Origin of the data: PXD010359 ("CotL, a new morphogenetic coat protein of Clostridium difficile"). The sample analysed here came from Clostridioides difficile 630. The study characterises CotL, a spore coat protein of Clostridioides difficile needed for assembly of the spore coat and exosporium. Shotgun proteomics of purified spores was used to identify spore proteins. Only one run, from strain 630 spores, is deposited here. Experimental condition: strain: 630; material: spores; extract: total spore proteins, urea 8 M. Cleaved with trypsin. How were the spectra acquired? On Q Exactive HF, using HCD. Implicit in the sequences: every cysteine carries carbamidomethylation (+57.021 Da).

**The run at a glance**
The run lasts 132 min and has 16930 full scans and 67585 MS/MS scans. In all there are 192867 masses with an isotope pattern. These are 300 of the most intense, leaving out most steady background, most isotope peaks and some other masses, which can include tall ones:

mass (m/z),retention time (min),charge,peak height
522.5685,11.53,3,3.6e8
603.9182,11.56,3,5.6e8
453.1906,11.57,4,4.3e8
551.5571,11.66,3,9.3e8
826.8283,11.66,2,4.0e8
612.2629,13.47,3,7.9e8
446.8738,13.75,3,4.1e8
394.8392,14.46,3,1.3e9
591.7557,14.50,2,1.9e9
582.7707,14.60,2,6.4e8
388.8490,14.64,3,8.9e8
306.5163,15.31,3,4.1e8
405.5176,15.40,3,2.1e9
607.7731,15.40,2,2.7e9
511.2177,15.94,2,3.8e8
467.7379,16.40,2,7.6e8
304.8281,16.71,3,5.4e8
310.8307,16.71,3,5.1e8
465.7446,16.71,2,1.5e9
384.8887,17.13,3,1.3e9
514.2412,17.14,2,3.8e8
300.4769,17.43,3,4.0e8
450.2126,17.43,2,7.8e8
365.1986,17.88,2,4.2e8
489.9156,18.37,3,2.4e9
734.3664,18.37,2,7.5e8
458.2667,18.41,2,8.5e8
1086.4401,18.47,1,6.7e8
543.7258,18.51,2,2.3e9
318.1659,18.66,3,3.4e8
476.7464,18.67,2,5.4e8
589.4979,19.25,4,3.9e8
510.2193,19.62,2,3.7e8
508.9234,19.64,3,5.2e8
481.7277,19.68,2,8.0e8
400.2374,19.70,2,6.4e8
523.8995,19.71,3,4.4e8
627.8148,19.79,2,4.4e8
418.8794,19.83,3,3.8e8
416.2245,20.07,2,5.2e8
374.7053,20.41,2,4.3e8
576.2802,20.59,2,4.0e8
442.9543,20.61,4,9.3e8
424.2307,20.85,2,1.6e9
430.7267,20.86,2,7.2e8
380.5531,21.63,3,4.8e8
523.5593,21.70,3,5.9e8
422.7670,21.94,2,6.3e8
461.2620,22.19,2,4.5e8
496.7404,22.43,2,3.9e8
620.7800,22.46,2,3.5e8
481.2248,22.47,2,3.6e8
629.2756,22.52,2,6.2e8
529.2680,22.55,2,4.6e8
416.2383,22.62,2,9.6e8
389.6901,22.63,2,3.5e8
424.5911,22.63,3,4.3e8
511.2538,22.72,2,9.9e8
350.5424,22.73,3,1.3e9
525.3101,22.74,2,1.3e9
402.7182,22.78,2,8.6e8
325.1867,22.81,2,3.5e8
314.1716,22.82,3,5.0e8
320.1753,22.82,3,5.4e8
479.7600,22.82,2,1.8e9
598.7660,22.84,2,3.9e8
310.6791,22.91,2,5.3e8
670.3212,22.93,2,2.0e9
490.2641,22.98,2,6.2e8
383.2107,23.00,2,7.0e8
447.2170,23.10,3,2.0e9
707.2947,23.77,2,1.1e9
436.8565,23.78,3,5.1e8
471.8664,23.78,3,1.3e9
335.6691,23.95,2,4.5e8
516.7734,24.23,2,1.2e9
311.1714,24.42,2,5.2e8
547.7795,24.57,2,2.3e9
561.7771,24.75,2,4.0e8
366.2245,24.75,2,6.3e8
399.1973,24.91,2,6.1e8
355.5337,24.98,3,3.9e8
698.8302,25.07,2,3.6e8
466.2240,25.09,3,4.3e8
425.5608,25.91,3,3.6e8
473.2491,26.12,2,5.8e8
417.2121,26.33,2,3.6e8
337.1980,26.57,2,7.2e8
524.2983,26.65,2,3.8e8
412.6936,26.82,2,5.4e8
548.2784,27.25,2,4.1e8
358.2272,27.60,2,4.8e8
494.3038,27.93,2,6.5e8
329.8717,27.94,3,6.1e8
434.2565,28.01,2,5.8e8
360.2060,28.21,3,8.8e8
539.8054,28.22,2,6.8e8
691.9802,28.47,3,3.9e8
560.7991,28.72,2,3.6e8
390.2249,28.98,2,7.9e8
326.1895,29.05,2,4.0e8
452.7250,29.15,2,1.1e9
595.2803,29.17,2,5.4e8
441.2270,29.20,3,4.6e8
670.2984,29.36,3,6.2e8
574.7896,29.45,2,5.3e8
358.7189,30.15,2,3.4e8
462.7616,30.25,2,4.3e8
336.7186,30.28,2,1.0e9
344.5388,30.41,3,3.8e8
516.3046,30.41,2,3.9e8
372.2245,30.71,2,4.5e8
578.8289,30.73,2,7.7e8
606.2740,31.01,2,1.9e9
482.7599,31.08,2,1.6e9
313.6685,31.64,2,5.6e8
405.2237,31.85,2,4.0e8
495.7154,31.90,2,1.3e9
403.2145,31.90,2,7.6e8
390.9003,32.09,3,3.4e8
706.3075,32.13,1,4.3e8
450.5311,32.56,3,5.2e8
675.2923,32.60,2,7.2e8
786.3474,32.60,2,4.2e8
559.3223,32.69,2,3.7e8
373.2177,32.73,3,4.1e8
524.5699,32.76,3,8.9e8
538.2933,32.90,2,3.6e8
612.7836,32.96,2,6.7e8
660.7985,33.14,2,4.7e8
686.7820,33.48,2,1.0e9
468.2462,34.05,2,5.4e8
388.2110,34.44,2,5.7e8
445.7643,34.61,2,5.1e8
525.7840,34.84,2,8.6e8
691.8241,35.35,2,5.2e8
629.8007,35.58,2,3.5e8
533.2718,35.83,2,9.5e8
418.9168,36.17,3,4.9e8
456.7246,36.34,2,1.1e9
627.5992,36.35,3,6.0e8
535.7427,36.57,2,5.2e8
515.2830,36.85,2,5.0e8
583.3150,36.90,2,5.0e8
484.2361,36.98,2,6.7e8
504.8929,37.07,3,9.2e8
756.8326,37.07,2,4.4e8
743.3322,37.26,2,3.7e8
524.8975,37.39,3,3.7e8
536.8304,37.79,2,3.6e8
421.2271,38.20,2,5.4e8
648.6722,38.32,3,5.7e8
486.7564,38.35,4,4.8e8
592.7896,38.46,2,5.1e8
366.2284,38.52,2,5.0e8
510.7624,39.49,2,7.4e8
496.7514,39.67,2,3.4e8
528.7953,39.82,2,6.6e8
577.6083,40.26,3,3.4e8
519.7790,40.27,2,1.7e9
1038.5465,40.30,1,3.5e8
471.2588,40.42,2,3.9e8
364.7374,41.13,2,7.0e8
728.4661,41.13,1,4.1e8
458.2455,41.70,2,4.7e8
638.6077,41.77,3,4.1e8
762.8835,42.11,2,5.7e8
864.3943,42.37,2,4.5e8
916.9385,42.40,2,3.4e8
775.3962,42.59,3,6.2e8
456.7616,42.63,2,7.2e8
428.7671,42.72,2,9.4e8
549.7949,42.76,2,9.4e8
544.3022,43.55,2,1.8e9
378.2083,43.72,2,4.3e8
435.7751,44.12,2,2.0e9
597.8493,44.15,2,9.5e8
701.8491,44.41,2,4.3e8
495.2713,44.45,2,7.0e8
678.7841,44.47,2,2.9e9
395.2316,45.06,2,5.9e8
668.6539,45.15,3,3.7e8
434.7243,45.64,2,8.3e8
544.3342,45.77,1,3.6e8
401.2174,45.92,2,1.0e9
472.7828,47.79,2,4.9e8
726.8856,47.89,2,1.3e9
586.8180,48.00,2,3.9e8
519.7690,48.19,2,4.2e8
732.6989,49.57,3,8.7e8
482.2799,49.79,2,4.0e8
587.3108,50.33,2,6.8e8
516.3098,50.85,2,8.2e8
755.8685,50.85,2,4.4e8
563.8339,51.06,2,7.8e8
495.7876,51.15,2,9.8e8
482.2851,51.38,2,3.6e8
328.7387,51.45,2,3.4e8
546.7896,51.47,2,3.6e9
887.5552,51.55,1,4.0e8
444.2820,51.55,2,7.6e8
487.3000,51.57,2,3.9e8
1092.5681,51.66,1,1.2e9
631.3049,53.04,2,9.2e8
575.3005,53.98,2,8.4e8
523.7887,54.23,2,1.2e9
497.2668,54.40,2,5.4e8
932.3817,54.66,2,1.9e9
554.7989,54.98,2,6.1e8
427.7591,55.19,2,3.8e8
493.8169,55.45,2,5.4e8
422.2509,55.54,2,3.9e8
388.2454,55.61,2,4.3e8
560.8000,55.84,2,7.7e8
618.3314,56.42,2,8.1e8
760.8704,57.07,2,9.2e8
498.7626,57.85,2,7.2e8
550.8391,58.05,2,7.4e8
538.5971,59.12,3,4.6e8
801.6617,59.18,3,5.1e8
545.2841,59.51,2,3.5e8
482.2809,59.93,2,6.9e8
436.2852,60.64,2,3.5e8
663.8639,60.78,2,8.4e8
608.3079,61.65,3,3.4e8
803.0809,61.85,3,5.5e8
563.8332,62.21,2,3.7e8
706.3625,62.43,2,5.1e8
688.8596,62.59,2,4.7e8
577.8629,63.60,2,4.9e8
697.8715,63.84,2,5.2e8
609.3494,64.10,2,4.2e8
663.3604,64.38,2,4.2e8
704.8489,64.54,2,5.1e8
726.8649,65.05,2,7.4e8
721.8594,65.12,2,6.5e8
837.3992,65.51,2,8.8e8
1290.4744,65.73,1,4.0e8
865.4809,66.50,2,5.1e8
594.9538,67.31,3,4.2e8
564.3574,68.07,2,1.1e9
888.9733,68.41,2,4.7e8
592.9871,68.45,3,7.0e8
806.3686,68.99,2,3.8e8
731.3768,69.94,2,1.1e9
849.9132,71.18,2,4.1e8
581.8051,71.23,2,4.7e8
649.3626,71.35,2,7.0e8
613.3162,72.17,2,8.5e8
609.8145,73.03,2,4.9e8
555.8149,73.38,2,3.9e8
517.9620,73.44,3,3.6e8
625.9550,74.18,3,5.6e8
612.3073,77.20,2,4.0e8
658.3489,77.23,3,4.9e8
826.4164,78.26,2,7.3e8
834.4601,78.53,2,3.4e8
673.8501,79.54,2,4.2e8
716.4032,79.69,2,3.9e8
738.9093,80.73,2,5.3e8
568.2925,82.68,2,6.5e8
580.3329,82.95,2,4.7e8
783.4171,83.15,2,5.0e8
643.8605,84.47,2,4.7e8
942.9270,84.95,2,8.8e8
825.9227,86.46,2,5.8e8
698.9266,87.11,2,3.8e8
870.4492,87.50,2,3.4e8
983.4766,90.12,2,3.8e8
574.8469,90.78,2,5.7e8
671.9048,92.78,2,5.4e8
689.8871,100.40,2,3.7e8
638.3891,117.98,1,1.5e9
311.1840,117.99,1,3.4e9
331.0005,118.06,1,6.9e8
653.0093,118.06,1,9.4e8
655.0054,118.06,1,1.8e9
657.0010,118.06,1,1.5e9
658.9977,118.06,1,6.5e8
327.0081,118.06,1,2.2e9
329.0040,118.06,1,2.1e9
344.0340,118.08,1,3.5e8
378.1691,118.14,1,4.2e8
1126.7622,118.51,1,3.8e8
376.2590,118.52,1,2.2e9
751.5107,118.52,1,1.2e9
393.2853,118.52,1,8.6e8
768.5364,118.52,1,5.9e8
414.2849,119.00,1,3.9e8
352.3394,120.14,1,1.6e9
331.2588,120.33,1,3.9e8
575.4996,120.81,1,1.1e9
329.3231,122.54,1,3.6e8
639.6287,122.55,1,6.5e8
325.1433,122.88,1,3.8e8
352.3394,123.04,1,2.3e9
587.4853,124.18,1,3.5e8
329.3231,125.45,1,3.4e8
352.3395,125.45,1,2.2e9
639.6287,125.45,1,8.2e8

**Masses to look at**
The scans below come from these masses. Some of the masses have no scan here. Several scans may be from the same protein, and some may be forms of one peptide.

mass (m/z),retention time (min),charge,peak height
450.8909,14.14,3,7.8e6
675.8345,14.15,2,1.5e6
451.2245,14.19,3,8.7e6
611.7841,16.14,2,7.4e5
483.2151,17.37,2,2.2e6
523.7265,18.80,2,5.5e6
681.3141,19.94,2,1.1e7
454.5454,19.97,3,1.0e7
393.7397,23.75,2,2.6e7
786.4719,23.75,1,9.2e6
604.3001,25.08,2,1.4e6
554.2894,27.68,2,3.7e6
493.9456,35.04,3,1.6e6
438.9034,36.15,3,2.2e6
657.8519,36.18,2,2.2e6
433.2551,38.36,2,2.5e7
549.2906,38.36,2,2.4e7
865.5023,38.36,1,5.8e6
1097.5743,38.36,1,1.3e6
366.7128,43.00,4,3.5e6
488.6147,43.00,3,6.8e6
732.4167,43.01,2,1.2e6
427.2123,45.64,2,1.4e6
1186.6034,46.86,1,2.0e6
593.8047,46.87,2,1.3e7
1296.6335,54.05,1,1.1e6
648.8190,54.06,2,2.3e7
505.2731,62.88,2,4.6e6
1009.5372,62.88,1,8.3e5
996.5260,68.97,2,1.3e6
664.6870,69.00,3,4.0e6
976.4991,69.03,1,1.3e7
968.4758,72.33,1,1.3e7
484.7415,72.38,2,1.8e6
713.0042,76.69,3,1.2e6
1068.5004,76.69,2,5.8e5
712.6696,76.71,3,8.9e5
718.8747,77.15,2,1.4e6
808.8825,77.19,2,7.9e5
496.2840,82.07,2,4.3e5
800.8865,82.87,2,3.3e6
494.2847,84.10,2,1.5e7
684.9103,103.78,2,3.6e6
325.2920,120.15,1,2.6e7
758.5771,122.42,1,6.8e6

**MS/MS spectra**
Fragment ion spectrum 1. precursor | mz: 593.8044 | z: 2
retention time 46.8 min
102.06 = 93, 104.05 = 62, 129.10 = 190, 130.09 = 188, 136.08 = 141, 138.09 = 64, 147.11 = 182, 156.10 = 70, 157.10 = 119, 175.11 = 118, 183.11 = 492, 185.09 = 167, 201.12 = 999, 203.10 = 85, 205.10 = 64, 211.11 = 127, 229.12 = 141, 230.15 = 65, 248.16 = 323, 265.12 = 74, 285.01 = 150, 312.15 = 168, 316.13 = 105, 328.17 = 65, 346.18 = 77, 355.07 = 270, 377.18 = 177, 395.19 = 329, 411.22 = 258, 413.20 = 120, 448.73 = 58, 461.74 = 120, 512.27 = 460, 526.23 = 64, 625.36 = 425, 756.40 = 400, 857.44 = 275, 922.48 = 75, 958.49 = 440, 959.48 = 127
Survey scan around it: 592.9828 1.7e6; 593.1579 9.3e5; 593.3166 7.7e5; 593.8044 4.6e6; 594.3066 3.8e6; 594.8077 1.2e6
Identified fragments:
- y1, 147.11
- y2, 248.16
- y3, 411.22
- y4, 512.27
- y5, 625.36
- y6, 756.40
- y7, 857.44
- y8, 958.49
- b2, 229.12
- y1-H2O, 129.10
- y1-NH3, 130.09
- y2-H2O, 230.15
- b2-H2O, 211.11
- b3-H2O, 312.15
- b4-H2O, 413.20
- a1, 102.06
- a2, 201.12
- internal-TT-CO, 175.11
- internal-TT-H2O, 185.09
- internal-TT, 203.10
- internal-TY, 265.12
- internal-TMI-H2O, 328.17
- internal-TMI, 346.18
- imm. M, 104.05
- imm. Y, 136.08
Rank 1: EVTTMITYTK (0.99)
Protein: Lipoprotein (CD630_05450, Q188Y7)

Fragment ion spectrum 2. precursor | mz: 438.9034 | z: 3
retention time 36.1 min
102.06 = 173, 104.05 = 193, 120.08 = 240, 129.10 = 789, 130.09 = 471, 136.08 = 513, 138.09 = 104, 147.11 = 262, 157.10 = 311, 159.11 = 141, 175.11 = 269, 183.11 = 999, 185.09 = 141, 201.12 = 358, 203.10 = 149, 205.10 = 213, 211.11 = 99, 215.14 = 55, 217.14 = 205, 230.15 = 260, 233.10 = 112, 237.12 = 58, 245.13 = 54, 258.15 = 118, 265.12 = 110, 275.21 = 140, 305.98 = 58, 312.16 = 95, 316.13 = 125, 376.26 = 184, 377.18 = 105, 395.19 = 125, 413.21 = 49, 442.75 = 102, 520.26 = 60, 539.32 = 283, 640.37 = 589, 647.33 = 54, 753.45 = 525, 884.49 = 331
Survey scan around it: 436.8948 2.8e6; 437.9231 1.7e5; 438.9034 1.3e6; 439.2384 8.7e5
Against scan 1, this peptide measures about 128.09 Da heavier. The peaks in common include that scan's y1. Moved by the same mass: that scan's y2 to 376.26 (y3 here), y3 to 539.32 (y4 here), y4 to 640.37 (y5 here), y5 to 753.45 (y6 here), y6 to 884.49 (y7 here).
Identified fragments:
- y1, 147.11
- y2, 275.21
- y3, 376.26
- y4, 539.32
- y5, 640.37
- y6, 753.45
- y7, 884.49
- y7^2+, 442.75
- y1-H2O, 129.10
- y1-NH3, 130.09
- b2-H2O, 211.11
- b3-H2O, 312.16
- b4-H2O, 413.21
- a1, 102.06
- a2, 201.12
- internal-TT-CO, 175.11
- internal-TT-H2O, 185.09
- internal-TT, 203.10
- internal-TM-CO, 205.10
- internal-IT, 215.14
- internal-MI-CO, 217.14
- internal-TK, 230.15
- internal-TM, 233.10
- internal-TY-CO, 237.12
- internal-MI, 245.13
- internal-TY, 265.12
- imm. M, 104.05
- imm. Y, 136.08
Rank 1: EVTTMITYTKK (0.99)
Protein: Lipoprotein (CD630_05450, Q188Y7)

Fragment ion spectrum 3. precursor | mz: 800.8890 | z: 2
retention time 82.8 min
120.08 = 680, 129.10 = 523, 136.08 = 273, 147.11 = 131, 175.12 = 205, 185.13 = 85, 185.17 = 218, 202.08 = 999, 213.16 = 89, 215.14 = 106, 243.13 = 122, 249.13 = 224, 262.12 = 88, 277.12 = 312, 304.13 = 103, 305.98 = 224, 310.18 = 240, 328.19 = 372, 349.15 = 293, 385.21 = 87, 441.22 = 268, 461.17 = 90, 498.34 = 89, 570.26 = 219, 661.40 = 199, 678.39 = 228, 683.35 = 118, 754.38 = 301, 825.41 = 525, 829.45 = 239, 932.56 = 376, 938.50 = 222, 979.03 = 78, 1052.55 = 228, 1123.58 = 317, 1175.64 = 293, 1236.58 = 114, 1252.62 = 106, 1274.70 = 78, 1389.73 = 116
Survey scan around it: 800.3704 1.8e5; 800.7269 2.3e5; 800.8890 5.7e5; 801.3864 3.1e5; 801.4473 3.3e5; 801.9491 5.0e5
Identified fragments:
- y1, 147.11
- y2, 310.18
- y3, 441.22
- y4, 570.26
- y5, 683.35
- y6, 754.38
- y7, 825.41
- y8, 938.50
- y9, 1052.55
- y10, 1123.58
- y11, 1252.62
- b2, 202.08
- b3, 349.15
- y1-H2O, 129.10
- b4-NH3, 461.17
- internal-LA, 185.13
- internal-LE-CO, 215.14
- internal-LE, 243.13
- internal-FE-CO, 249.13
- internal-NF, 262.12
- internal-FE, 277.12
- imm. F, 120.08
- imm. Y, 136.08
Rank 1: SNFEANLAALEMYK (0.99)
Protein: Lipoprotein (CD630_05450, Q188Y7)

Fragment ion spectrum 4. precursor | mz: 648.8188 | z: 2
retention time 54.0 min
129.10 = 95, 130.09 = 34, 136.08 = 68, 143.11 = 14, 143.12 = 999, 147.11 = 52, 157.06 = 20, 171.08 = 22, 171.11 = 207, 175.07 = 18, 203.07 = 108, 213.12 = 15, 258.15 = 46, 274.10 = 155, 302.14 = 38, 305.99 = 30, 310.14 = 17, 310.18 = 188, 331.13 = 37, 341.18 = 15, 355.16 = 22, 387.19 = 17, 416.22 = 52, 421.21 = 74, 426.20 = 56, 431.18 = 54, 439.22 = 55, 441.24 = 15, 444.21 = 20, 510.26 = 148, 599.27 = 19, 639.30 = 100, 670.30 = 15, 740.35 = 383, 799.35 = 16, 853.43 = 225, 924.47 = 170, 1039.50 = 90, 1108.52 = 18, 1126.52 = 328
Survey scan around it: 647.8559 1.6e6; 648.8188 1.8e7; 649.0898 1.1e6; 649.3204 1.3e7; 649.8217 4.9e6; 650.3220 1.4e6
Identified fragments:
- y1, 147.11
- y2, 310.18
- y3, 439.22
- y4, 510.26
- y5, 639.30
- y6, 740.35
- y7, 853.43
- y8, 924.47
- y9, 1039.50
- y10, 1126.52
- b2, 171.11
- b3, 258.15
- b5, 444.21
- y1-H2O, 129.10
- y1-NH3, 130.09
- y3-H2O, 421.21
- y10-H2O, 1108.52
- b4-H2O, 355.16
- b5-H2O, 426.20
- a2, 143.12
- a5, 416.22
- internal-SD-CO, 175.07
- internal-SD, 203.07
- internal-SDA, 274.10
- internal-TEA, 302.14
- internal-ISDA, 387.19
- internal-TEAE, 431.18
- imm. Y, 136.08
Rank 1: GISDALTEAEYK (0.99)
Protein: Lipoprotein (CD630_05450, Q188Y7)

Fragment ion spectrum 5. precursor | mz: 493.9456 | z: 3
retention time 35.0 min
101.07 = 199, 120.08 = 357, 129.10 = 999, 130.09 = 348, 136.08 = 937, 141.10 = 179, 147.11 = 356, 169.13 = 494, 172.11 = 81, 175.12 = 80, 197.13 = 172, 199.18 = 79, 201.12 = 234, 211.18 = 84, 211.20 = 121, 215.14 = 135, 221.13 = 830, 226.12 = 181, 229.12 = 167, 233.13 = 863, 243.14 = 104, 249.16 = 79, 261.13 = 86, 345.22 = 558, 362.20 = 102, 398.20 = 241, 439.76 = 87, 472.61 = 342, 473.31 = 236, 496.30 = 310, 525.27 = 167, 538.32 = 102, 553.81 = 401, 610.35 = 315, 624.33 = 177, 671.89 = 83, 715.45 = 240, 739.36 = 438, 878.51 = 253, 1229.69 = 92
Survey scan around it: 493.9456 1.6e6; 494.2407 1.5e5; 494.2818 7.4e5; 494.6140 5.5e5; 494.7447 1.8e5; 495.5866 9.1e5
Identified fragments:
- y1, 147.11
- y3, 345.22
- y4, 473.31
- y6, 715.45
- y7, 878.51
- y7^2+, 439.76
- y8^2+, 496.30
- y9^2+, 553.81
- y10^2+, 610.35
- b2, 261.13
- y1-H2O, 129.10
- y1-NH3, 130.09
- b2-CH4SO, 197.13
- b5-CH4SO, 538.32
- a2, 233.13
- parent-CH4SO^3+, 472.61
- internal-ID-CO, 201.12
- internal-ID, 229.12
- internal-NK, 243.14
- imm. Y, 136.08
Rank 1: M[Oxidation]IIDLYNKKPTK (0.99)
Protein: Lipoprotein (CD630_05450, Q188Y7)
Likely co-fragmented peptide: TFDVYSQK, 2+, precursor 494.24. Ions: y3 362.20, y4 525.27, y5 624.33, y6 739.36

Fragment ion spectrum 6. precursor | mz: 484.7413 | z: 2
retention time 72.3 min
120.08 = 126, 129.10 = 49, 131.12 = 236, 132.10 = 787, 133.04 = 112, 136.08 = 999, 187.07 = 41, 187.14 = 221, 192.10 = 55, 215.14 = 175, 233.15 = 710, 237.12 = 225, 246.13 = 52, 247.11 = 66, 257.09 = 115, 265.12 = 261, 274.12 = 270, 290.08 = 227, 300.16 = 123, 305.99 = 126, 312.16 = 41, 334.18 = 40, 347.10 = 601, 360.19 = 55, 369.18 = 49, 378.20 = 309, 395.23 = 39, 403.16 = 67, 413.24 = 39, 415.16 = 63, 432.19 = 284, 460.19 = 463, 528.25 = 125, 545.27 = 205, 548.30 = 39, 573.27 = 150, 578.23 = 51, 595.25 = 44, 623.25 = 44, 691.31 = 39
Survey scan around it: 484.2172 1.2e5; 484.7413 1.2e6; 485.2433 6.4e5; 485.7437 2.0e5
Identified fragments:
- y1, 132.10
- y2, 233.15
- b2, 274.12
- b3, 403.16
- b4, 460.19
- b5, 573.27
- y2-H2O, 215.14
- y3-H2O, 378.20
- a2, 246.13
- a4, 432.19
- a5, 545.27
- internal-EG, 187.07
- internal-YT-CO, 237.12
- internal-YT-H2O, 247.11
- internal-YT, 265.12
- internal-CE, 290.08
- internal-EGI, 300.16
- internal-GIY, 334.18
- internal-CEG, 347.10
- imm. C(cam), 133.04
- imm. Y, 136.08
Rank 1: LCEGIYTI (0.90)
Protein: Lipoprotein (CD630_05450, Q188Y7)

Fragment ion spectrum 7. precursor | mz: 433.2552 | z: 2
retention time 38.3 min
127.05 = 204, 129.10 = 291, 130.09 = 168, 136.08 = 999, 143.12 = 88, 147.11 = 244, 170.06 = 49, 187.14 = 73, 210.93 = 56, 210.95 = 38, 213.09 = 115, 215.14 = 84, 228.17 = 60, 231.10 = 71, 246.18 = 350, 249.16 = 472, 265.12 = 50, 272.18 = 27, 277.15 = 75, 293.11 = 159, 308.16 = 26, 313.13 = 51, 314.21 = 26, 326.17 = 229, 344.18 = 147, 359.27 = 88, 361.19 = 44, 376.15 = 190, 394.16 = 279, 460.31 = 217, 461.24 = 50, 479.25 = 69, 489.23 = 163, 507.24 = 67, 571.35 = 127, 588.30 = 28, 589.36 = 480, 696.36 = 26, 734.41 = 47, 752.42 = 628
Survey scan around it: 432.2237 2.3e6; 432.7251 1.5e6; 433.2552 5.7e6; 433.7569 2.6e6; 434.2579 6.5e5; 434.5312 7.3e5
Identified fragments:
- y1, 147.11
- y2, 246.18
- y3, 359.27
- y4, 460.31
- y5, 589.36
- y6, 752.42
- b2, 277.15
- b4, 507.24
- y1-H2O, 129.10
- y1-NH3, 130.09
- y2-H2O, 228.17
- y5-H2O, 571.35
- y6-H2O, 734.41
- b4-H2O, 489.23
- a2, 249.16
- a4, 479.25
- internal-TI-CO, 187.14
- internal-ET-H2O, 213.09
- internal-TI, 215.14
- internal-ET, 231.10
- internal-YE-CO, 265.12
- internal-YE, 293.11
- internal-TIV, 314.21
- internal-ETI-H2O, 326.17
- internal-ETI, 344.18
- internal-YET-H2O, 376.15
- internal-YET, 394.16
- imm. Y, 136.08
Rank 1: IYETIVK (0.99)
Protein: Lipoprotein (CD630_05450, Q188Y7)

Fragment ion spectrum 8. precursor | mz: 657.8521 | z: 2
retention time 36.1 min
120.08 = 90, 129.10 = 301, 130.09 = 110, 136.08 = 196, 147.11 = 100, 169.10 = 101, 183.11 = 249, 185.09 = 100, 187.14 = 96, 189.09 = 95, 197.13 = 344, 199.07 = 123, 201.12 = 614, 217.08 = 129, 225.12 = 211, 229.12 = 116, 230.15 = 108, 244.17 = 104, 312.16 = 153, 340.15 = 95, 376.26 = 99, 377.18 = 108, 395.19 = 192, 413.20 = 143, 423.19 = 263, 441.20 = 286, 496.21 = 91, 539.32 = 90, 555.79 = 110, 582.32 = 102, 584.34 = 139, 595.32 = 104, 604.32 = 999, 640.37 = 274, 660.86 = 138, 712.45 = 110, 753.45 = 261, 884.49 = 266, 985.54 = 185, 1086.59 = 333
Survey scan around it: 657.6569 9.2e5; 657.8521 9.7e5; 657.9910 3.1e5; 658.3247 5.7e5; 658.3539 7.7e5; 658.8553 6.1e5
Same neutral mass as scan 2, in a different charge state and at about the same time. Shared peaks include scan 2's y1, y3, y4, y5, y6 and y7.
Identified fragments:
- y1, 147.11
- y3, 376.26
- y4, 539.32
- y5, 640.37
- y6, 753.45
- y7, 884.49
- y8, 985.54
- y9, 1086.59
- b2, 229.12
- y1-H2O, 129.10
- y1-NH3, 130.09
- b3-H2O, 312.16
- b4-H2O, 413.20
- a2, 201.12
- imm. Y, 136.08
Rank 1: EVTTMITYTKK (0.99)
Protein: Lipoprotein (CD630_05450, Q188Y7)

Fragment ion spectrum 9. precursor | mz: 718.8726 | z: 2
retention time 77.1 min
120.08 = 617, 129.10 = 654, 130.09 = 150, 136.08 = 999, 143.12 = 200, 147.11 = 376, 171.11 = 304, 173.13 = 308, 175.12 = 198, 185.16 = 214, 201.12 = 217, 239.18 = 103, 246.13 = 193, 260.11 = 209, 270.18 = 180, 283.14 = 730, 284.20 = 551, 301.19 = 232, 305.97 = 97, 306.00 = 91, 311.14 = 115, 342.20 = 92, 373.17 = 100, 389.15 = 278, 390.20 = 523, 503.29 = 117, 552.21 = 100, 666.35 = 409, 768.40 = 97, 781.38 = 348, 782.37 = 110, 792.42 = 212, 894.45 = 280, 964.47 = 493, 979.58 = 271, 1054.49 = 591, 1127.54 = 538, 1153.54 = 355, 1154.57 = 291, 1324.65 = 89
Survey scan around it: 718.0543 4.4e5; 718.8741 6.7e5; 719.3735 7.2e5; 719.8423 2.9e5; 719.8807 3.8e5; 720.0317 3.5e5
Identified fragments:
- y1, 147.11
- y3, 390.20
- y4, 503.29
- y5, 666.35
- y6, 781.38
- y7, 894.45
- y8, 1054.49
- y9, 1153.54
- b2, 171.11
- b3, 284.20
- y1-H2O, 129.10
- y1-NH3, 130.09
- y3-NH3, 373.17
- a2, 143.12
- internal-VC, 260.11
- internal-GIV, 270.18
- internal-CLD, 389.15
- internal-CLDY, 552.21
- imm. Y, 136.08
Rank 1: IGIVCLDYINEK (0.90)
Protein: Vitamin B12 dependent methionine synthase, activation domain (CD630_17340, Q186U4)

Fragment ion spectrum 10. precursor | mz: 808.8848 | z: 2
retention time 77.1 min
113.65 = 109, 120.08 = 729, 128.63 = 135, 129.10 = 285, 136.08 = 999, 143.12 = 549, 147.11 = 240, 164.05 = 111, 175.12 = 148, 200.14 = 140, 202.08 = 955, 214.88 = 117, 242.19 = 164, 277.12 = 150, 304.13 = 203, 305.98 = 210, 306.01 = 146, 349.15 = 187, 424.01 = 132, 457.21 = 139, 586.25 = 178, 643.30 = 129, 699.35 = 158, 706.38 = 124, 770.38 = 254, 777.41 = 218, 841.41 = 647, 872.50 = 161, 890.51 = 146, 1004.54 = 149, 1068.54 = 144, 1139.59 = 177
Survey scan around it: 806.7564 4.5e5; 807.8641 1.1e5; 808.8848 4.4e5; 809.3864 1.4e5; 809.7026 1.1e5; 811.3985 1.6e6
Against scan 3, this peptide measures about 15.99 Da heavier. Shared peaks include that scan's b2, b3 and y1. Moved by the same mass: that scan's y3 to 457.21, y4 to 586.25, y5 to 699.35, y6 to 770.38, y7 to 841.41.
Identified fragments:
- y1, 147.11
- y3, 457.21
- y4, 586.25
- y5, 699.35
- y6, 770.38
- y7, 841.41
- y9, 1068.54
- y10, 1139.59
- b2, 202.08
- b3, 349.15
- y1-H2O, 129.10
- y6-CH4SO, 706.38
- y7-CH4SO, 777.41
- y9-CH4SO, 1004.54
- internal-FE, 277.12
- imm. F, 120.08
- imm. Y, 136.08
Rank 1: SNFEANLAALEM[Oxidation]YK (0.99)
Protein: Lipoprotein (CD630_05450, Q188Y7)

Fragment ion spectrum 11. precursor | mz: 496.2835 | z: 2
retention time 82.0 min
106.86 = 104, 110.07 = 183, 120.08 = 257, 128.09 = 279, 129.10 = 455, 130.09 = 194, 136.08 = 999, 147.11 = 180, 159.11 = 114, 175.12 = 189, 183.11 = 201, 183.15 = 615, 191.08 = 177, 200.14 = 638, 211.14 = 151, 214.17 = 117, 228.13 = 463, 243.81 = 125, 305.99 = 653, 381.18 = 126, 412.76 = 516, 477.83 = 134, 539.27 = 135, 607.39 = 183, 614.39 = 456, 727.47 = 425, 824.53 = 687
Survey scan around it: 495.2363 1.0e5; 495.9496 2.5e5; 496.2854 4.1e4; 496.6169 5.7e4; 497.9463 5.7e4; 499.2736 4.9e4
Identified fragments: none
Rank 1: no confident match

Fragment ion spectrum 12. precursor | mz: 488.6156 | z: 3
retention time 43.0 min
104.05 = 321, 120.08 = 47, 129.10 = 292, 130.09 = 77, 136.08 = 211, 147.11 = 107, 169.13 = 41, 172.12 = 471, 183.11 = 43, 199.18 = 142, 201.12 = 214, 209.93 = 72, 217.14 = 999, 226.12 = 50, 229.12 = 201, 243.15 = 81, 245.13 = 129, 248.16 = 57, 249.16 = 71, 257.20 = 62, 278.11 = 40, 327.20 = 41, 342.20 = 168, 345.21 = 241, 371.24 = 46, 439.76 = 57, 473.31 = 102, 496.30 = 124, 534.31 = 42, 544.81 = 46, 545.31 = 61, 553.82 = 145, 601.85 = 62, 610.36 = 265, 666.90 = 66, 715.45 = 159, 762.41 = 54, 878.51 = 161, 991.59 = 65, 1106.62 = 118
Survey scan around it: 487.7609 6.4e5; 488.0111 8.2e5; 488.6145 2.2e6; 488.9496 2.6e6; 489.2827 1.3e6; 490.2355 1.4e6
Compared with scan 5, this peptide measures about 15.99 Da lighter. The peaks in common include that scan's y3, y4, y6, y7, y7^2+, y8^2+, y9^2+ and y10^2+. Moved by the same mass: scan 5's b2 to 245.13.
Identified fragments:
- y1, 147.11
- y2, 248.16
- y3, 345.21
- y4, 473.31
- y6, 715.45
- y7, 878.51
- y7^2+, 439.76
- y8, 991.59
- y8^2+, 496.30
- y9, 1106.62
- y9^2+, 553.82
- y10^2+, 610.36
- y11^2+, 666.90
- b2, 245.13
- y1-H2O, 129.10
- y1-NH3, 130.09
- y3-H2O, 327.20
- y9-H2O^2+, 544.81
- a2, 217.14
- internal-ID-CO, 201.12
- internal-ID, 229.12
- internal-NK, 243.15
- internal-KK, 257.20
- internal-YN, 278.11
- internal-IID, 342.20
- internal-NKK, 371.24
- internal-YNKK, 534.31
- imm. M, 104.05
- imm. Y, 136.08
Rank 1: MIIDLYNKKPTK (0.99)
Protein: Lipoprotein (CD630_05450, Q188Y7)

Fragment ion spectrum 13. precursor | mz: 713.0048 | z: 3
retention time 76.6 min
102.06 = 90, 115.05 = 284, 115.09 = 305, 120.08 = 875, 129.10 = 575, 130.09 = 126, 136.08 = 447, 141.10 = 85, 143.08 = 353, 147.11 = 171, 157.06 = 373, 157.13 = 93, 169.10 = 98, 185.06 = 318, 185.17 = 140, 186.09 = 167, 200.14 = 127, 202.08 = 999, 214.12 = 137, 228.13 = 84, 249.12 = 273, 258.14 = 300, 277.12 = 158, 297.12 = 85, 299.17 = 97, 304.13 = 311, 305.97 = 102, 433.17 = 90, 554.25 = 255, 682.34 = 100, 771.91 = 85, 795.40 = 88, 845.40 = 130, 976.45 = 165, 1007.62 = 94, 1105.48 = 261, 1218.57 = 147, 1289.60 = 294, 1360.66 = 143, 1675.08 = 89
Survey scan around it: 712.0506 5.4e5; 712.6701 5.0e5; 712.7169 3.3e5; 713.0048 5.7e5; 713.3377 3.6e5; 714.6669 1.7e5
Identified fragments:
- y1, 147.11
- y4, 554.25
- y5, 682.34
- y6, 845.40
- y7, 976.45
- y8, 1105.48
- y9, 1218.57
- y10, 1289.60
- y11, 1360.66
- b2, 202.08
- y1-H2O, 129.10
- y1-NH3, 130.09
- y2-H2O, 258.14
- b2-NH3, 185.06
- internal-AA-CO, 115.09
- internal-AA, 143.08
- internal-AN, 186.09
- internal-NL-CO, 200.14
- internal-NL, 228.13
- internal-FE-CO, 249.12
- internal-FE, 277.12
- internal-ANL, 299.17
- imm. E, 102.06
- imm. F, 120.08
- imm. Y, 136.08
Rank 1: SNFEANLAALEMYKYDEK as its M+1 isotope (0.98)
Protein: Lipoprotein (CD630_05450, Q188Y7)

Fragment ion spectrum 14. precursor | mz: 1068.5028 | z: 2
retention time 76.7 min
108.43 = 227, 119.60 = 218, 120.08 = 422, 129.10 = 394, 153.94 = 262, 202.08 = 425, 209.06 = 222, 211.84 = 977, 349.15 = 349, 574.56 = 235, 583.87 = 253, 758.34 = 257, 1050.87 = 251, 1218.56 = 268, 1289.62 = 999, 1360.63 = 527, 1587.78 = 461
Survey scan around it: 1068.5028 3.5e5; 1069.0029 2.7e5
Relative to scan 3, this peptide measures about 535.23 Da heavier. The peaks in common include that scan's b2 and b3. Moved by the same mass: scan 3's y5 to 1218.56 (y9 here), y6 to 1289.62 (y10 here), y7 to 1360.63 (y11 here), y9 to 1587.78 (y13 here).
Identified fragments:
- y9, 1218.56
- y10, 1289.62
- y11, 1360.63
- y13, 1587.78
- b2, 202.08
- b3, 349.15
- y1-H2O, 129.10
- b7-H2O, 758.34
- imm. F, 120.08
Rank 1: SNFEANLAALEMYKYDEK (0.90)
Protein: Lipoprotein (CD630_05450, Q188Y7)

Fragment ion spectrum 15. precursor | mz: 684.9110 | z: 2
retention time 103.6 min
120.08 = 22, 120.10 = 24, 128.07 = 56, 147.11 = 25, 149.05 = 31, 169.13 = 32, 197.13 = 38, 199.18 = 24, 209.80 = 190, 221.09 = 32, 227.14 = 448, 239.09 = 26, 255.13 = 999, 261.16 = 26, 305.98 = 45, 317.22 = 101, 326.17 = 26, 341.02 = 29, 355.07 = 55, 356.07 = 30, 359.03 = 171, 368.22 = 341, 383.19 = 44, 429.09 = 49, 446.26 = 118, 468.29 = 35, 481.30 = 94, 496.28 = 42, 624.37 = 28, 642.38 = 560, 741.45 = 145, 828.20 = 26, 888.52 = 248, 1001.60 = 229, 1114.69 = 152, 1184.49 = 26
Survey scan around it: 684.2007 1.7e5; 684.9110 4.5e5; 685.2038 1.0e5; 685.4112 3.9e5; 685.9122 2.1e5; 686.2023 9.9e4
Identified fragments: none
Rank 1: not identified

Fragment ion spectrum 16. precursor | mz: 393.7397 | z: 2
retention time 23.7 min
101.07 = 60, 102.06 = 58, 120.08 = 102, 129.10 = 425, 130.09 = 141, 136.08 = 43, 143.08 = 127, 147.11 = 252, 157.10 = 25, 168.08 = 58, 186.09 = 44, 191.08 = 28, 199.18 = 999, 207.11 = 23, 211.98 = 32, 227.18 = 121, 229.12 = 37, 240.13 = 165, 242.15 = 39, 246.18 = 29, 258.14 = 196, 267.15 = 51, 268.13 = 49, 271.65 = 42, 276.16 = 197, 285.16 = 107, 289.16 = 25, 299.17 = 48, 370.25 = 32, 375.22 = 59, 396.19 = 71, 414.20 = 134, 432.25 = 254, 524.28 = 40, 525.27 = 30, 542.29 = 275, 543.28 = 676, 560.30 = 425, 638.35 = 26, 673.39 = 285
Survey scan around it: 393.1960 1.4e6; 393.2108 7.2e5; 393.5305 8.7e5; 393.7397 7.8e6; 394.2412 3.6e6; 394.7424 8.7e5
Identified fragments:
- y1, 147.11
- y2, 276.16
- y3, 375.22
- y4, 432.25
- y5, 560.30
- y6, 673.39
- b2, 227.18
- y1-H2O, 129.10
- y1-NH3, 130.09
- y2-H2O, 258.14
- y5-H2O, 542.29
- y5-NH3, 543.28
- y5-H2O^2+, 271.65
- a2, 199.18
- internal-GV, 157.10
- internal-QG, 186.09
- internal-VE, 229.12
- internal-IQ, 242.15
- internal-QGV, 285.16
- internal-IQG, 299.17
- internal-QGVE, 414.20
- imm. Q, 101.07
- imm. E, 102.06
Rank 1: LIQGVEK (0.99)
Protein: Lipoprotein (CD630_05450, Q188Y7)

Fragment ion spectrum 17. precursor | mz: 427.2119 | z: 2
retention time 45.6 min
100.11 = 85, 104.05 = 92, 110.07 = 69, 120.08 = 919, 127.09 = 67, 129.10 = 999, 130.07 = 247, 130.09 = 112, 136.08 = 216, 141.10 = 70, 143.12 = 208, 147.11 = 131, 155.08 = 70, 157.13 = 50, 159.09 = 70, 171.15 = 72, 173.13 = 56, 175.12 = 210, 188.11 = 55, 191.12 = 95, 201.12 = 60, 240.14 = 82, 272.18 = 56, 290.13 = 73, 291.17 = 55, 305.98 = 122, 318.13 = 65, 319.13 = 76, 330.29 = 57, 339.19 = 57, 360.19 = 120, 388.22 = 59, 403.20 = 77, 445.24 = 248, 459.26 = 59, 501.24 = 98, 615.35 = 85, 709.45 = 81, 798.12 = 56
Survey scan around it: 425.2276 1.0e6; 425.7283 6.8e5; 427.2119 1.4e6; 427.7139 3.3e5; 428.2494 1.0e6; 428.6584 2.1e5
Identified fragments: none
Rank 1: no reliable match

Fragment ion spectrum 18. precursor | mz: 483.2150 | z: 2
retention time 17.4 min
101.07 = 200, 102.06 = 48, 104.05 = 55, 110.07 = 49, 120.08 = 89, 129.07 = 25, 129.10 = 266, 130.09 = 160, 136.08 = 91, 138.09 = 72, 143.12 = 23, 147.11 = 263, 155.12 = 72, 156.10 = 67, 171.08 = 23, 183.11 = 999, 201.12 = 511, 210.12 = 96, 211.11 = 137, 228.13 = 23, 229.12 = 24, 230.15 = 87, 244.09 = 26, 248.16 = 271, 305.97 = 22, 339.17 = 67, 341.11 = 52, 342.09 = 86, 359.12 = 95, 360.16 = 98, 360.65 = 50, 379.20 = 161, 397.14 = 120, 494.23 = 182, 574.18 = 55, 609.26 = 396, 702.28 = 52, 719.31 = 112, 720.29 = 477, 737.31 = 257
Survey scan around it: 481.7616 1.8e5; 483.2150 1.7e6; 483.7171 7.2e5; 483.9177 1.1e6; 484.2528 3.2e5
Identified fragments:
- y1, 147.11
- y2, 248.16
- y3, 379.20
- y4, 494.23
- y5, 609.26
- y6, 737.31
- b2, 229.12
- y1-H2O, 129.10
- y1-NH3, 130.09
- y2-H2O, 230.15
- y6-H2O, 719.31
- y6-NH3, 720.29
- y6-H2O^2+, 360.16
- b2-H2O, 211.11
- b3-H2O, 339.17
- a1, 102.06
- a2, 201.12
- internal-VQ, 228.13
- internal-QD, 244.09
- internal-QDD, 359.12
- imm. Q, 101.07
- imm. M, 104.05
Rank 1: EVQDDMTK (0.99)
Protein: Lipoprotein (CD630_05450, Q188Y7)

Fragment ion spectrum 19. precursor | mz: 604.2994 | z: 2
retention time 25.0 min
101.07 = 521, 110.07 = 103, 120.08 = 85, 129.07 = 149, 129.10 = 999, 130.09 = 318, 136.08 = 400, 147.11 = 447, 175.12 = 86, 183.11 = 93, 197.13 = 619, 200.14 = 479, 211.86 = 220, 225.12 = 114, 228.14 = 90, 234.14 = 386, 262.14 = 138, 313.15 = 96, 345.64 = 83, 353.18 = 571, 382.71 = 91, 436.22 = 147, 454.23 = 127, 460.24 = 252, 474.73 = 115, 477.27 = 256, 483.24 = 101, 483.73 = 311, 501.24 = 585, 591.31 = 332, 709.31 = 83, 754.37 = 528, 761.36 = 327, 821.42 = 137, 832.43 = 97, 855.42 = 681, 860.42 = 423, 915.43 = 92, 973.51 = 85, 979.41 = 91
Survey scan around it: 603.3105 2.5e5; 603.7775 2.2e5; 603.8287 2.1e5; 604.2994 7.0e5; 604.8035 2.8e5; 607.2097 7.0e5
Identified fragments:
- y1, 147.11
- y2, 262.14
- y4, 477.27
- y5, 591.31
- y6, 754.37
- y7, 855.42
- b2, 225.12
- b3, 353.18
- b4, 454.23
- y1-H2O, 129.10
- y1-NH3, 130.09
- y4-NH3, 460.24
- y8-H2O^2+, 483.24
- y8-NH3^2+, 483.73
- b4-H2O, 436.22
- a2, 197.13
- imm. Q, 101.07
- imm. Y, 136.08
Rank 1: [Gln->pyro-Glu]-QIQTYNSKDK (0.99)
Protein: Lipoprotein (CD630_05450, Q188Y7)

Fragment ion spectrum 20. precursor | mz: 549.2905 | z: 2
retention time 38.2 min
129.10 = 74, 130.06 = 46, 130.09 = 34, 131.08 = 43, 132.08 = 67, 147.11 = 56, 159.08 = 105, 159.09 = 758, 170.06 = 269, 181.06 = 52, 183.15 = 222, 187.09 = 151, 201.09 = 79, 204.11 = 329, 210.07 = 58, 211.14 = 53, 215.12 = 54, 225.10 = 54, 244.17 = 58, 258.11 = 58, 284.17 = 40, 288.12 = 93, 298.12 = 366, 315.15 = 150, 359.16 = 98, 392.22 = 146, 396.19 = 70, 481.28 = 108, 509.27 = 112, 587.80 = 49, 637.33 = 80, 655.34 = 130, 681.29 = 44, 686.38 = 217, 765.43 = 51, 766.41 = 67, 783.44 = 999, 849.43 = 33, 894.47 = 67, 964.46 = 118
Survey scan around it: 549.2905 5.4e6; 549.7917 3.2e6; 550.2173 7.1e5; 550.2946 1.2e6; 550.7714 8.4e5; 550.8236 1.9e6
Identified fragments:
- y1, 147.11
- y6, 686.38
- y7, 783.44
- y7^2+, 392.22
- b2, 315.15
- y1-H2O, 129.10
- y1-NH3, 130.09
- y7-H2O, 765.43
- y7-NH3, 766.41
- y8-NH3, 894.47
- b2-NH3, 298.12
- internal-PPSN, 396.19
- internal-PPSNI, 509.27
- internal-PPSNIQ, 637.33
- imm. W, 159.09
Rank 1: WQPPSNIQK (0.90)
Protein: Lipoprotein (CD630_05450, Q188Y7)

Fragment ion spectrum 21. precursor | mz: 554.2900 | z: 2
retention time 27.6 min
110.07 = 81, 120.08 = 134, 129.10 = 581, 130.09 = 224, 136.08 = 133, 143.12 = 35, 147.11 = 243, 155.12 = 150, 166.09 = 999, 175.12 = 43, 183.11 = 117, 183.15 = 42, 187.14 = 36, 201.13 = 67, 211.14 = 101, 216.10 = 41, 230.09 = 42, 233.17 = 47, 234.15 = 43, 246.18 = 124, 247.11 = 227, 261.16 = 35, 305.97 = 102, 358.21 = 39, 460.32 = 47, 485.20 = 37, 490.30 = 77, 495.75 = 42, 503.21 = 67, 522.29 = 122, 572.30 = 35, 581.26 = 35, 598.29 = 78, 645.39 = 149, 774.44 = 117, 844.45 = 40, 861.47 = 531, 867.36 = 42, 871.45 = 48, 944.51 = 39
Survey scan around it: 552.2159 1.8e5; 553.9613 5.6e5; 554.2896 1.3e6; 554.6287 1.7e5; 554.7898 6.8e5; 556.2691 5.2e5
Identified fragments:
- y1, 147.11
- y2, 246.18
- y4, 460.32
- y6, 645.39
- y7, 774.44
- y8, 861.47
- b2, 247.11
- y1-H2O, 129.10
- y1-NH3, 130.09
- y8-NH3, 844.45
- y9-CH4SO, 944.51
- y9-H2O^2+, 495.75
- b2-CH4SO, 183.11
- parent-CH4SO^2+, 522.29
Rank 1: VM[Oxidation]SEANTLVK (0.99)
Protein: Lipoprotein (CD630_05450, Q188Y7)

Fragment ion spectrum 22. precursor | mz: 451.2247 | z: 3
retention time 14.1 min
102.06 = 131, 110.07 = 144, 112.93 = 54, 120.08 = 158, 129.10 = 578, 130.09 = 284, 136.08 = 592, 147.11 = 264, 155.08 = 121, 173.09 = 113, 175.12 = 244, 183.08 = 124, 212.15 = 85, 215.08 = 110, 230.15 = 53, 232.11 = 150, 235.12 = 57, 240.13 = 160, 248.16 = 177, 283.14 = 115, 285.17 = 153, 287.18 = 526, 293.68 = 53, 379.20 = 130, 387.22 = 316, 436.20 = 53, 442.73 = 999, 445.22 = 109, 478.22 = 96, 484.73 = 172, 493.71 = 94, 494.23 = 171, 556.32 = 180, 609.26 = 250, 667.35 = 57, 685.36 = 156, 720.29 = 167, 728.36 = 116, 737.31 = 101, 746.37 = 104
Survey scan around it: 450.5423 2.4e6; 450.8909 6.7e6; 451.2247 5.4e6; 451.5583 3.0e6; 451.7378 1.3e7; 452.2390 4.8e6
Identified fragments:
- y1, 147.11
- y2, 248.16
- y3, 379.20
- y4, 494.23
- y5, 609.26
- y6, 737.31
- y1-H2O, 129.10
- y1-NH3, 130.09
- y6-NH3, 720.29
- b2-H2O, 240.13
- b8-NH3^2+, 478.22
- a2, 230.15
- parent-NH3^3+, 445.22
- imm. E, 102.06
Rank 1: KEKEVQDDMTK as its M+1 isotope (0.99)
Protein: Lipoprotein (CD630_05450, Q188Y7)

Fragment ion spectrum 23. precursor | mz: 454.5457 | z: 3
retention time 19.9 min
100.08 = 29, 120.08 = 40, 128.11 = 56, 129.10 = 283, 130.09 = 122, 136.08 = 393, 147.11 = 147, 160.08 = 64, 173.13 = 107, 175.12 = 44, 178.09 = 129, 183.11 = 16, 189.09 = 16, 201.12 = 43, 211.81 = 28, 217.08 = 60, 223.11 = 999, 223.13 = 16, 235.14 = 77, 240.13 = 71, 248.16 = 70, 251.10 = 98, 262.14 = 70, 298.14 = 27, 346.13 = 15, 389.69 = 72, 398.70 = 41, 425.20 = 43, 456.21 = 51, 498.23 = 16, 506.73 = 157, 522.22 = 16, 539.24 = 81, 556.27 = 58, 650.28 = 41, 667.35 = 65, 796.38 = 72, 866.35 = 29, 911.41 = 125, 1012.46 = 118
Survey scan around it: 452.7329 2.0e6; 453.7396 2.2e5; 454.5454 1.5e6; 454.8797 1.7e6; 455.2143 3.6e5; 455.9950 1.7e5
Identified fragments:
- y1, 147.11
- y2, 262.14
- y3, 425.20
- y4, 539.24
- y5, 667.35
- y6, 796.38
- y6^2+, 398.70
- y7, 911.41
- y7^2+, 456.21
- y8, 1012.46
- y8^2+, 506.73
- y9^2+, 556.27
- b2, 251.10
- y1-H2O, 129.10
- y1-NH3, 130.09
- y4-NH3, 522.22
- y6-H2O^2+, 389.69
- a2, 223.11
- internal-VT-CO, 173.13
- internal-VT-H2O, 183.11
- internal-TD-CO, 189.09
- internal-VT, 201.12
- internal-TD, 217.08
- internal-TDE, 346.13
- imm. Y, 136.08
Rank 1: SYVTDEKNYDK (0.99)
Protein: Lipoprotein (CD630_05450, Q188Y7)

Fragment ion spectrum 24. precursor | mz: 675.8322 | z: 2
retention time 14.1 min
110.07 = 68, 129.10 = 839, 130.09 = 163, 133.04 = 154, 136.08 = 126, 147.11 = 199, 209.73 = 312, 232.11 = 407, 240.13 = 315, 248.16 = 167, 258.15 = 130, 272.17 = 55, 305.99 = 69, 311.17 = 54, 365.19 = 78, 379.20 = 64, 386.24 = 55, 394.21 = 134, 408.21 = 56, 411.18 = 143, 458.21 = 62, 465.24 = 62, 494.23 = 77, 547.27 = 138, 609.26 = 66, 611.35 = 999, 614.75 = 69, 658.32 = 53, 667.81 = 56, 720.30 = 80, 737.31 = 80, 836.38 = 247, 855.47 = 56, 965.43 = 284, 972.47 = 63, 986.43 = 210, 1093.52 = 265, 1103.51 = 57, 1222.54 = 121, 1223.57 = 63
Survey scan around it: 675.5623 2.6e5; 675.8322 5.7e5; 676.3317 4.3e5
Compared with scan 18, the neutral mass is about 385.23 Da heavier. The peaks in common include that scan's y1, y2, y3, y4, y5 and y6.
Identified fragments:
- y1, 147.11
- y2, 248.16
- y3, 379.20
- y4, 494.23
- y5, 609.26
- y6, 737.31
- y7, 836.38
- y8, 965.43
- y9, 1093.52
- y9^2+, 547.27
- b2, 258.15
- b3, 386.24
- b8, 972.47
- b9, 1103.51
- y1-H2O, 129.10
- y1-NH3, 130.09
- y6-NH3, 720.30
- b2-H2O, 240.13
Rank 1: KEKEVQDDMTK (0.99)
Protein: Lipoprotein (CD630_05450, Q188Y7)

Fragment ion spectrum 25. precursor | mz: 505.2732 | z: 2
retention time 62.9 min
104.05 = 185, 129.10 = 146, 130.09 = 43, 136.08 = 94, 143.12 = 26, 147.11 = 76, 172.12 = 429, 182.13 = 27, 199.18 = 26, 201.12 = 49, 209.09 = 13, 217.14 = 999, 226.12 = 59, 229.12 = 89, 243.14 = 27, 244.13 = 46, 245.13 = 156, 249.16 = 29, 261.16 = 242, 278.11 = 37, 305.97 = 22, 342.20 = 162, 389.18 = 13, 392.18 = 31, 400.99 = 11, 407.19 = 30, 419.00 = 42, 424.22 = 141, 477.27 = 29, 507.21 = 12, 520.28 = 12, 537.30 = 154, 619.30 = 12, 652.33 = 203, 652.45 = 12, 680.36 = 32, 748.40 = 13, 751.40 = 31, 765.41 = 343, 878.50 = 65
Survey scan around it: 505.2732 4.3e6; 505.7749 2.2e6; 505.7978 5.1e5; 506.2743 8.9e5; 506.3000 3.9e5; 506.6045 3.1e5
Relative to scan 12, this peptide measures about 454.29 Da lighter. Recurring here: scan 12's b2 and y1. Shifted by that mass: that scan's y6 to 261.16 (y2 here), y7 to 424.22 (y3 here), y8 to 537.30 (y4 here), y9 to 652.33 (y5 here).
Identified fragments:
- y1, 147.11
- y2, 261.16
- y3, 424.22
- y4, 537.30
- y5, 652.33
- y6, 765.41
- y7, 878.50
- b2, 245.13
- y1-H2O, 129.10
- y1-NH3, 130.09
- y2-H2O, 243.14
- y2-NH3, 244.13
- y3-NH3, 407.19
- y4-NH3, 520.28
- y6-NH3, 748.40
- a2, 217.14
- internal-ID-CO, 201.12
- internal-ID, 229.12
- internal-YN, 278.11
- internal-IID, 342.20
- internal-DLY, 392.18
- imm. M, 104.05
- imm. Y, 136.08
Rank 1: MIIDLYNK (0.99)
Protein: Lipoprotein (CD630_05450, Q188Y7)

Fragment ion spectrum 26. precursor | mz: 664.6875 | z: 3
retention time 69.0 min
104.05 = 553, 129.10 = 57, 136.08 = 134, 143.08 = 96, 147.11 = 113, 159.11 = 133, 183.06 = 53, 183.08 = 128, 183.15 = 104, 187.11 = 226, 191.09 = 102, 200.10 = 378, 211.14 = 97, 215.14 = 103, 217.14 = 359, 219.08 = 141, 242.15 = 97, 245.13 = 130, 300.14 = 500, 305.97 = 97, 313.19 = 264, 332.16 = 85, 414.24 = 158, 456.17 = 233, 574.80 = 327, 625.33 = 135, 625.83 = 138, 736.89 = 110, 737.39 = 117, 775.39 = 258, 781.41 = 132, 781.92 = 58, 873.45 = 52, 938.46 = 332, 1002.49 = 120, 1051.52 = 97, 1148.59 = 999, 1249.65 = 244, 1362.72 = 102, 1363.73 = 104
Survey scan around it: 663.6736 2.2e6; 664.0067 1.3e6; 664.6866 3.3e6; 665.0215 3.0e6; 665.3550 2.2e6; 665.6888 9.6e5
Identified fragments:
- y1, 147.11
- y7, 775.39
- y8, 938.46
- y10, 1148.59
- y10^2+, 574.80
- y11, 1249.65
- y11^2+, 625.33
- y12, 1362.72
- y14^2+, 781.41
- b2, 187.11
- y1-H2O, 129.10
- y13-H2O^2+, 736.89
- y13-NH3^2+, 737.39
- b3-H2O, 300.14
- a2, 159.11
- internal-PL-CO, 183.15
- internal-SM-CO, 191.09
- internal-AQ, 200.10
- internal-PL, 211.14
- internal-LT, 215.14
- internal-MI-CO, 217.14
- internal-SM, 219.08
- internal-QL, 242.15
- internal-MI, 245.13
- internal-IAQ, 313.19
- internal-SMI, 332.16
- internal-AQLT, 414.24
- imm. M, 104.05
- imm. Y, 136.08
- y11^2+ iso1, 625.83
- y12 iso1, 1363.73
Rank 1: VSMIAQLTPLYGKENAEK (0.90)
Protein: Lipoprotein (CD630_05450, Q188Y7)

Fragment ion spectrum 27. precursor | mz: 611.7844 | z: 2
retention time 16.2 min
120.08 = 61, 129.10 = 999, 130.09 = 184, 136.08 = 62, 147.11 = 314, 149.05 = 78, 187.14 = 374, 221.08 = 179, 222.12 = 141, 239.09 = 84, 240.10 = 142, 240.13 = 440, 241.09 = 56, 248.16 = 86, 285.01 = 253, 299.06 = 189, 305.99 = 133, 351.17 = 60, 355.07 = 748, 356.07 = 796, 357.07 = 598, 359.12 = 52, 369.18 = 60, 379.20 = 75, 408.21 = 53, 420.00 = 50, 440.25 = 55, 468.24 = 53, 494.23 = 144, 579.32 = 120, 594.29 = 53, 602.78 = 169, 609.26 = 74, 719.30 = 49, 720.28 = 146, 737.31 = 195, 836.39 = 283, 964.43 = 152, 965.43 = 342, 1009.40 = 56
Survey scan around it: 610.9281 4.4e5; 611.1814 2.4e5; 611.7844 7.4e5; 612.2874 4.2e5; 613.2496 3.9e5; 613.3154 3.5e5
Against scan 24, the neutral mass is about 128.10 Da lighter. Shared peaks include that scan's y1, y2, y3, y4, y5, y6, y7 and y8.
Identified fragments:
- y1, 147.11
- y2, 248.16
- y3, 379.20
- y4, 494.23
- y5, 609.26
- y6, 737.31
- y7, 836.39
- y8, 965.43
- y1-H2O, 129.10
- y1-NH3, 130.09
- y6-H2O, 719.30
- y6-NH3, 720.28
- b2-H2O, 240.13
- b3-H2O, 369.18
- b4-H2O, 468.24
- parent-H2O^2+, 602.78
- internal-QDD, 359.12
Rank 1: EKEVQDDMTK (0.99)
Protein: Lipoprotein (CD630_05450, Q188Y7)

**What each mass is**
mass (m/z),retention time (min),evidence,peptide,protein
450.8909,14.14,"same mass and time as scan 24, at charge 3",KEKEVQDDMTK,Lipoprotein (Q188Y7)
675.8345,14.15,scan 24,KEKEVQDDMTK,Lipoprotein (Q188Y7)
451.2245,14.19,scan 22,KEKEVQDDMTK as its M+1 isotope,Lipoprotein (Q188Y7)
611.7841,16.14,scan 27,EKEVQDDMTK,Lipoprotein (Q188Y7)
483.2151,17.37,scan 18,EVQDDMTK,Lipoprotein (Q188Y7)
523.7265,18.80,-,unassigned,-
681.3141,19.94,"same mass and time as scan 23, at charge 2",SYVTDEKNYDK,Lipoprotein (Q188Y7)
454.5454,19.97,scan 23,SYVTDEKNYDK,Lipoprotein (Q188Y7)
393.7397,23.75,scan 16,LIQGVEK,Lipoprotein (Q188Y7)
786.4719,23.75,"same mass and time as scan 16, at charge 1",LIQGVEK,Lipoprotein (Q188Y7)
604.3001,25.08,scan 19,[Gln->pyro-Glu]-QIQTYNSKDK,Lipoprotein (Q188Y7)
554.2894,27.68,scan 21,VM[Oxidation]SEANTLVK,Lipoprotein (Q188Y7)
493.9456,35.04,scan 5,M[Oxidation]IIDLYNKKPTK,Lipoprotein (Q188Y7)
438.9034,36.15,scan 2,EVTTMITYTKK,Lipoprotein (Q188Y7)
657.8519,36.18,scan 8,EVTTMITYTKK,Lipoprotein (Q188Y7)
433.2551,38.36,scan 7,IYETIVK,Lipoprotein (Q188Y7)
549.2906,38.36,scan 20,WQPPSNIQK,Lipoprotein (Q188Y7)
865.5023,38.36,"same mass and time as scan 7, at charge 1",IYETIVK,Lipoprotein (Q188Y7)
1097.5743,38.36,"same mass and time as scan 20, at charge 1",WQPPSNIQK,Lipoprotein (Q188Y7)
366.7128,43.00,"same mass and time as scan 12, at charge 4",MIIDLYNKKPTK,Lipoprotein (Q188Y7)
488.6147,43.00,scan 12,MIIDLYNKKPTK,Lipoprotein (Q188Y7)
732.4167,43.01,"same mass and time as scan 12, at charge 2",MIIDLYNKKPTK,Lipoprotein (Q188Y7)
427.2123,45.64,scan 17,unassigned,-
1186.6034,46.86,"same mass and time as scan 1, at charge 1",EVTTMITYTK,Lipoprotein (Q188Y7)
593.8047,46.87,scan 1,EVTTMITYTK,Lipoprotein (Q188Y7)
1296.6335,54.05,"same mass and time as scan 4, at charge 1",GISDALTEAEYK,Lipoprotein (Q188Y7)
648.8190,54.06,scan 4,GISDALTEAEYK,Lipoprotein (Q188Y7)
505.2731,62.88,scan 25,MIIDLYNK,Lipoprotein (Q188Y7)
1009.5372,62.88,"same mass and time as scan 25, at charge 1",MIIDLYNK,Lipoprotein (Q188Y7)
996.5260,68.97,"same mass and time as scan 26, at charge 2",VSMIAQLTPLYGKENAEK,Lipoprotein (Q188Y7)
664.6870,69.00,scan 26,VSMIAQLTPLYGKENAEK,Lipoprotein (Q188Y7)
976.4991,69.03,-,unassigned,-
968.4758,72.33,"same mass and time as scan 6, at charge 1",LCEGIYTI,Lipoprotein (Q188Y7)
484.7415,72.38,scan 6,LCEGIYTI,Lipoprotein (Q188Y7)
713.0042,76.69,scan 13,SNFEANLAALEMYKYDEK as its M+1 isotope,Lipoprotein (Q188Y7)
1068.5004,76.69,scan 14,SNFEANLAALEMYKYDEK,Lipoprotein (Q188Y7)
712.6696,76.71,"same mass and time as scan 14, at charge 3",SNFEANLAALEMYKYDEK,Lipoprotein (Q188Y7)
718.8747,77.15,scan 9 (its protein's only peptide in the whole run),IGIVCLDYINEK,"Vitamin B12 dependent methionine synthase, activation domain (Q186U4) (rests on one peptide)"
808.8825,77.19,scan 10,SNFEANLAALEM[Oxidation]YK,Lipoprotein (Q188Y7)
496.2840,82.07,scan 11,unassigned,-
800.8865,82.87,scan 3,SNFEANLAALEMYK,Lipoprotein (Q188Y7)
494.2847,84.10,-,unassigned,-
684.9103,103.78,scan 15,unassigned,-
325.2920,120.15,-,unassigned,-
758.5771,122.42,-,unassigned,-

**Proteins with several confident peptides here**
- Scans 1, 2, 3, 4, 5, 6, 7, 8, 10, 12, 13, 14, 16, 18, 19, 20, 21, 22, 23, 24, 25, 26 and 27: 18 peptides of Lipoprotein (CD630_05450, Q188Y7). These scans cover residues 32-103, 129-183 and 187-203 of its 203 residues.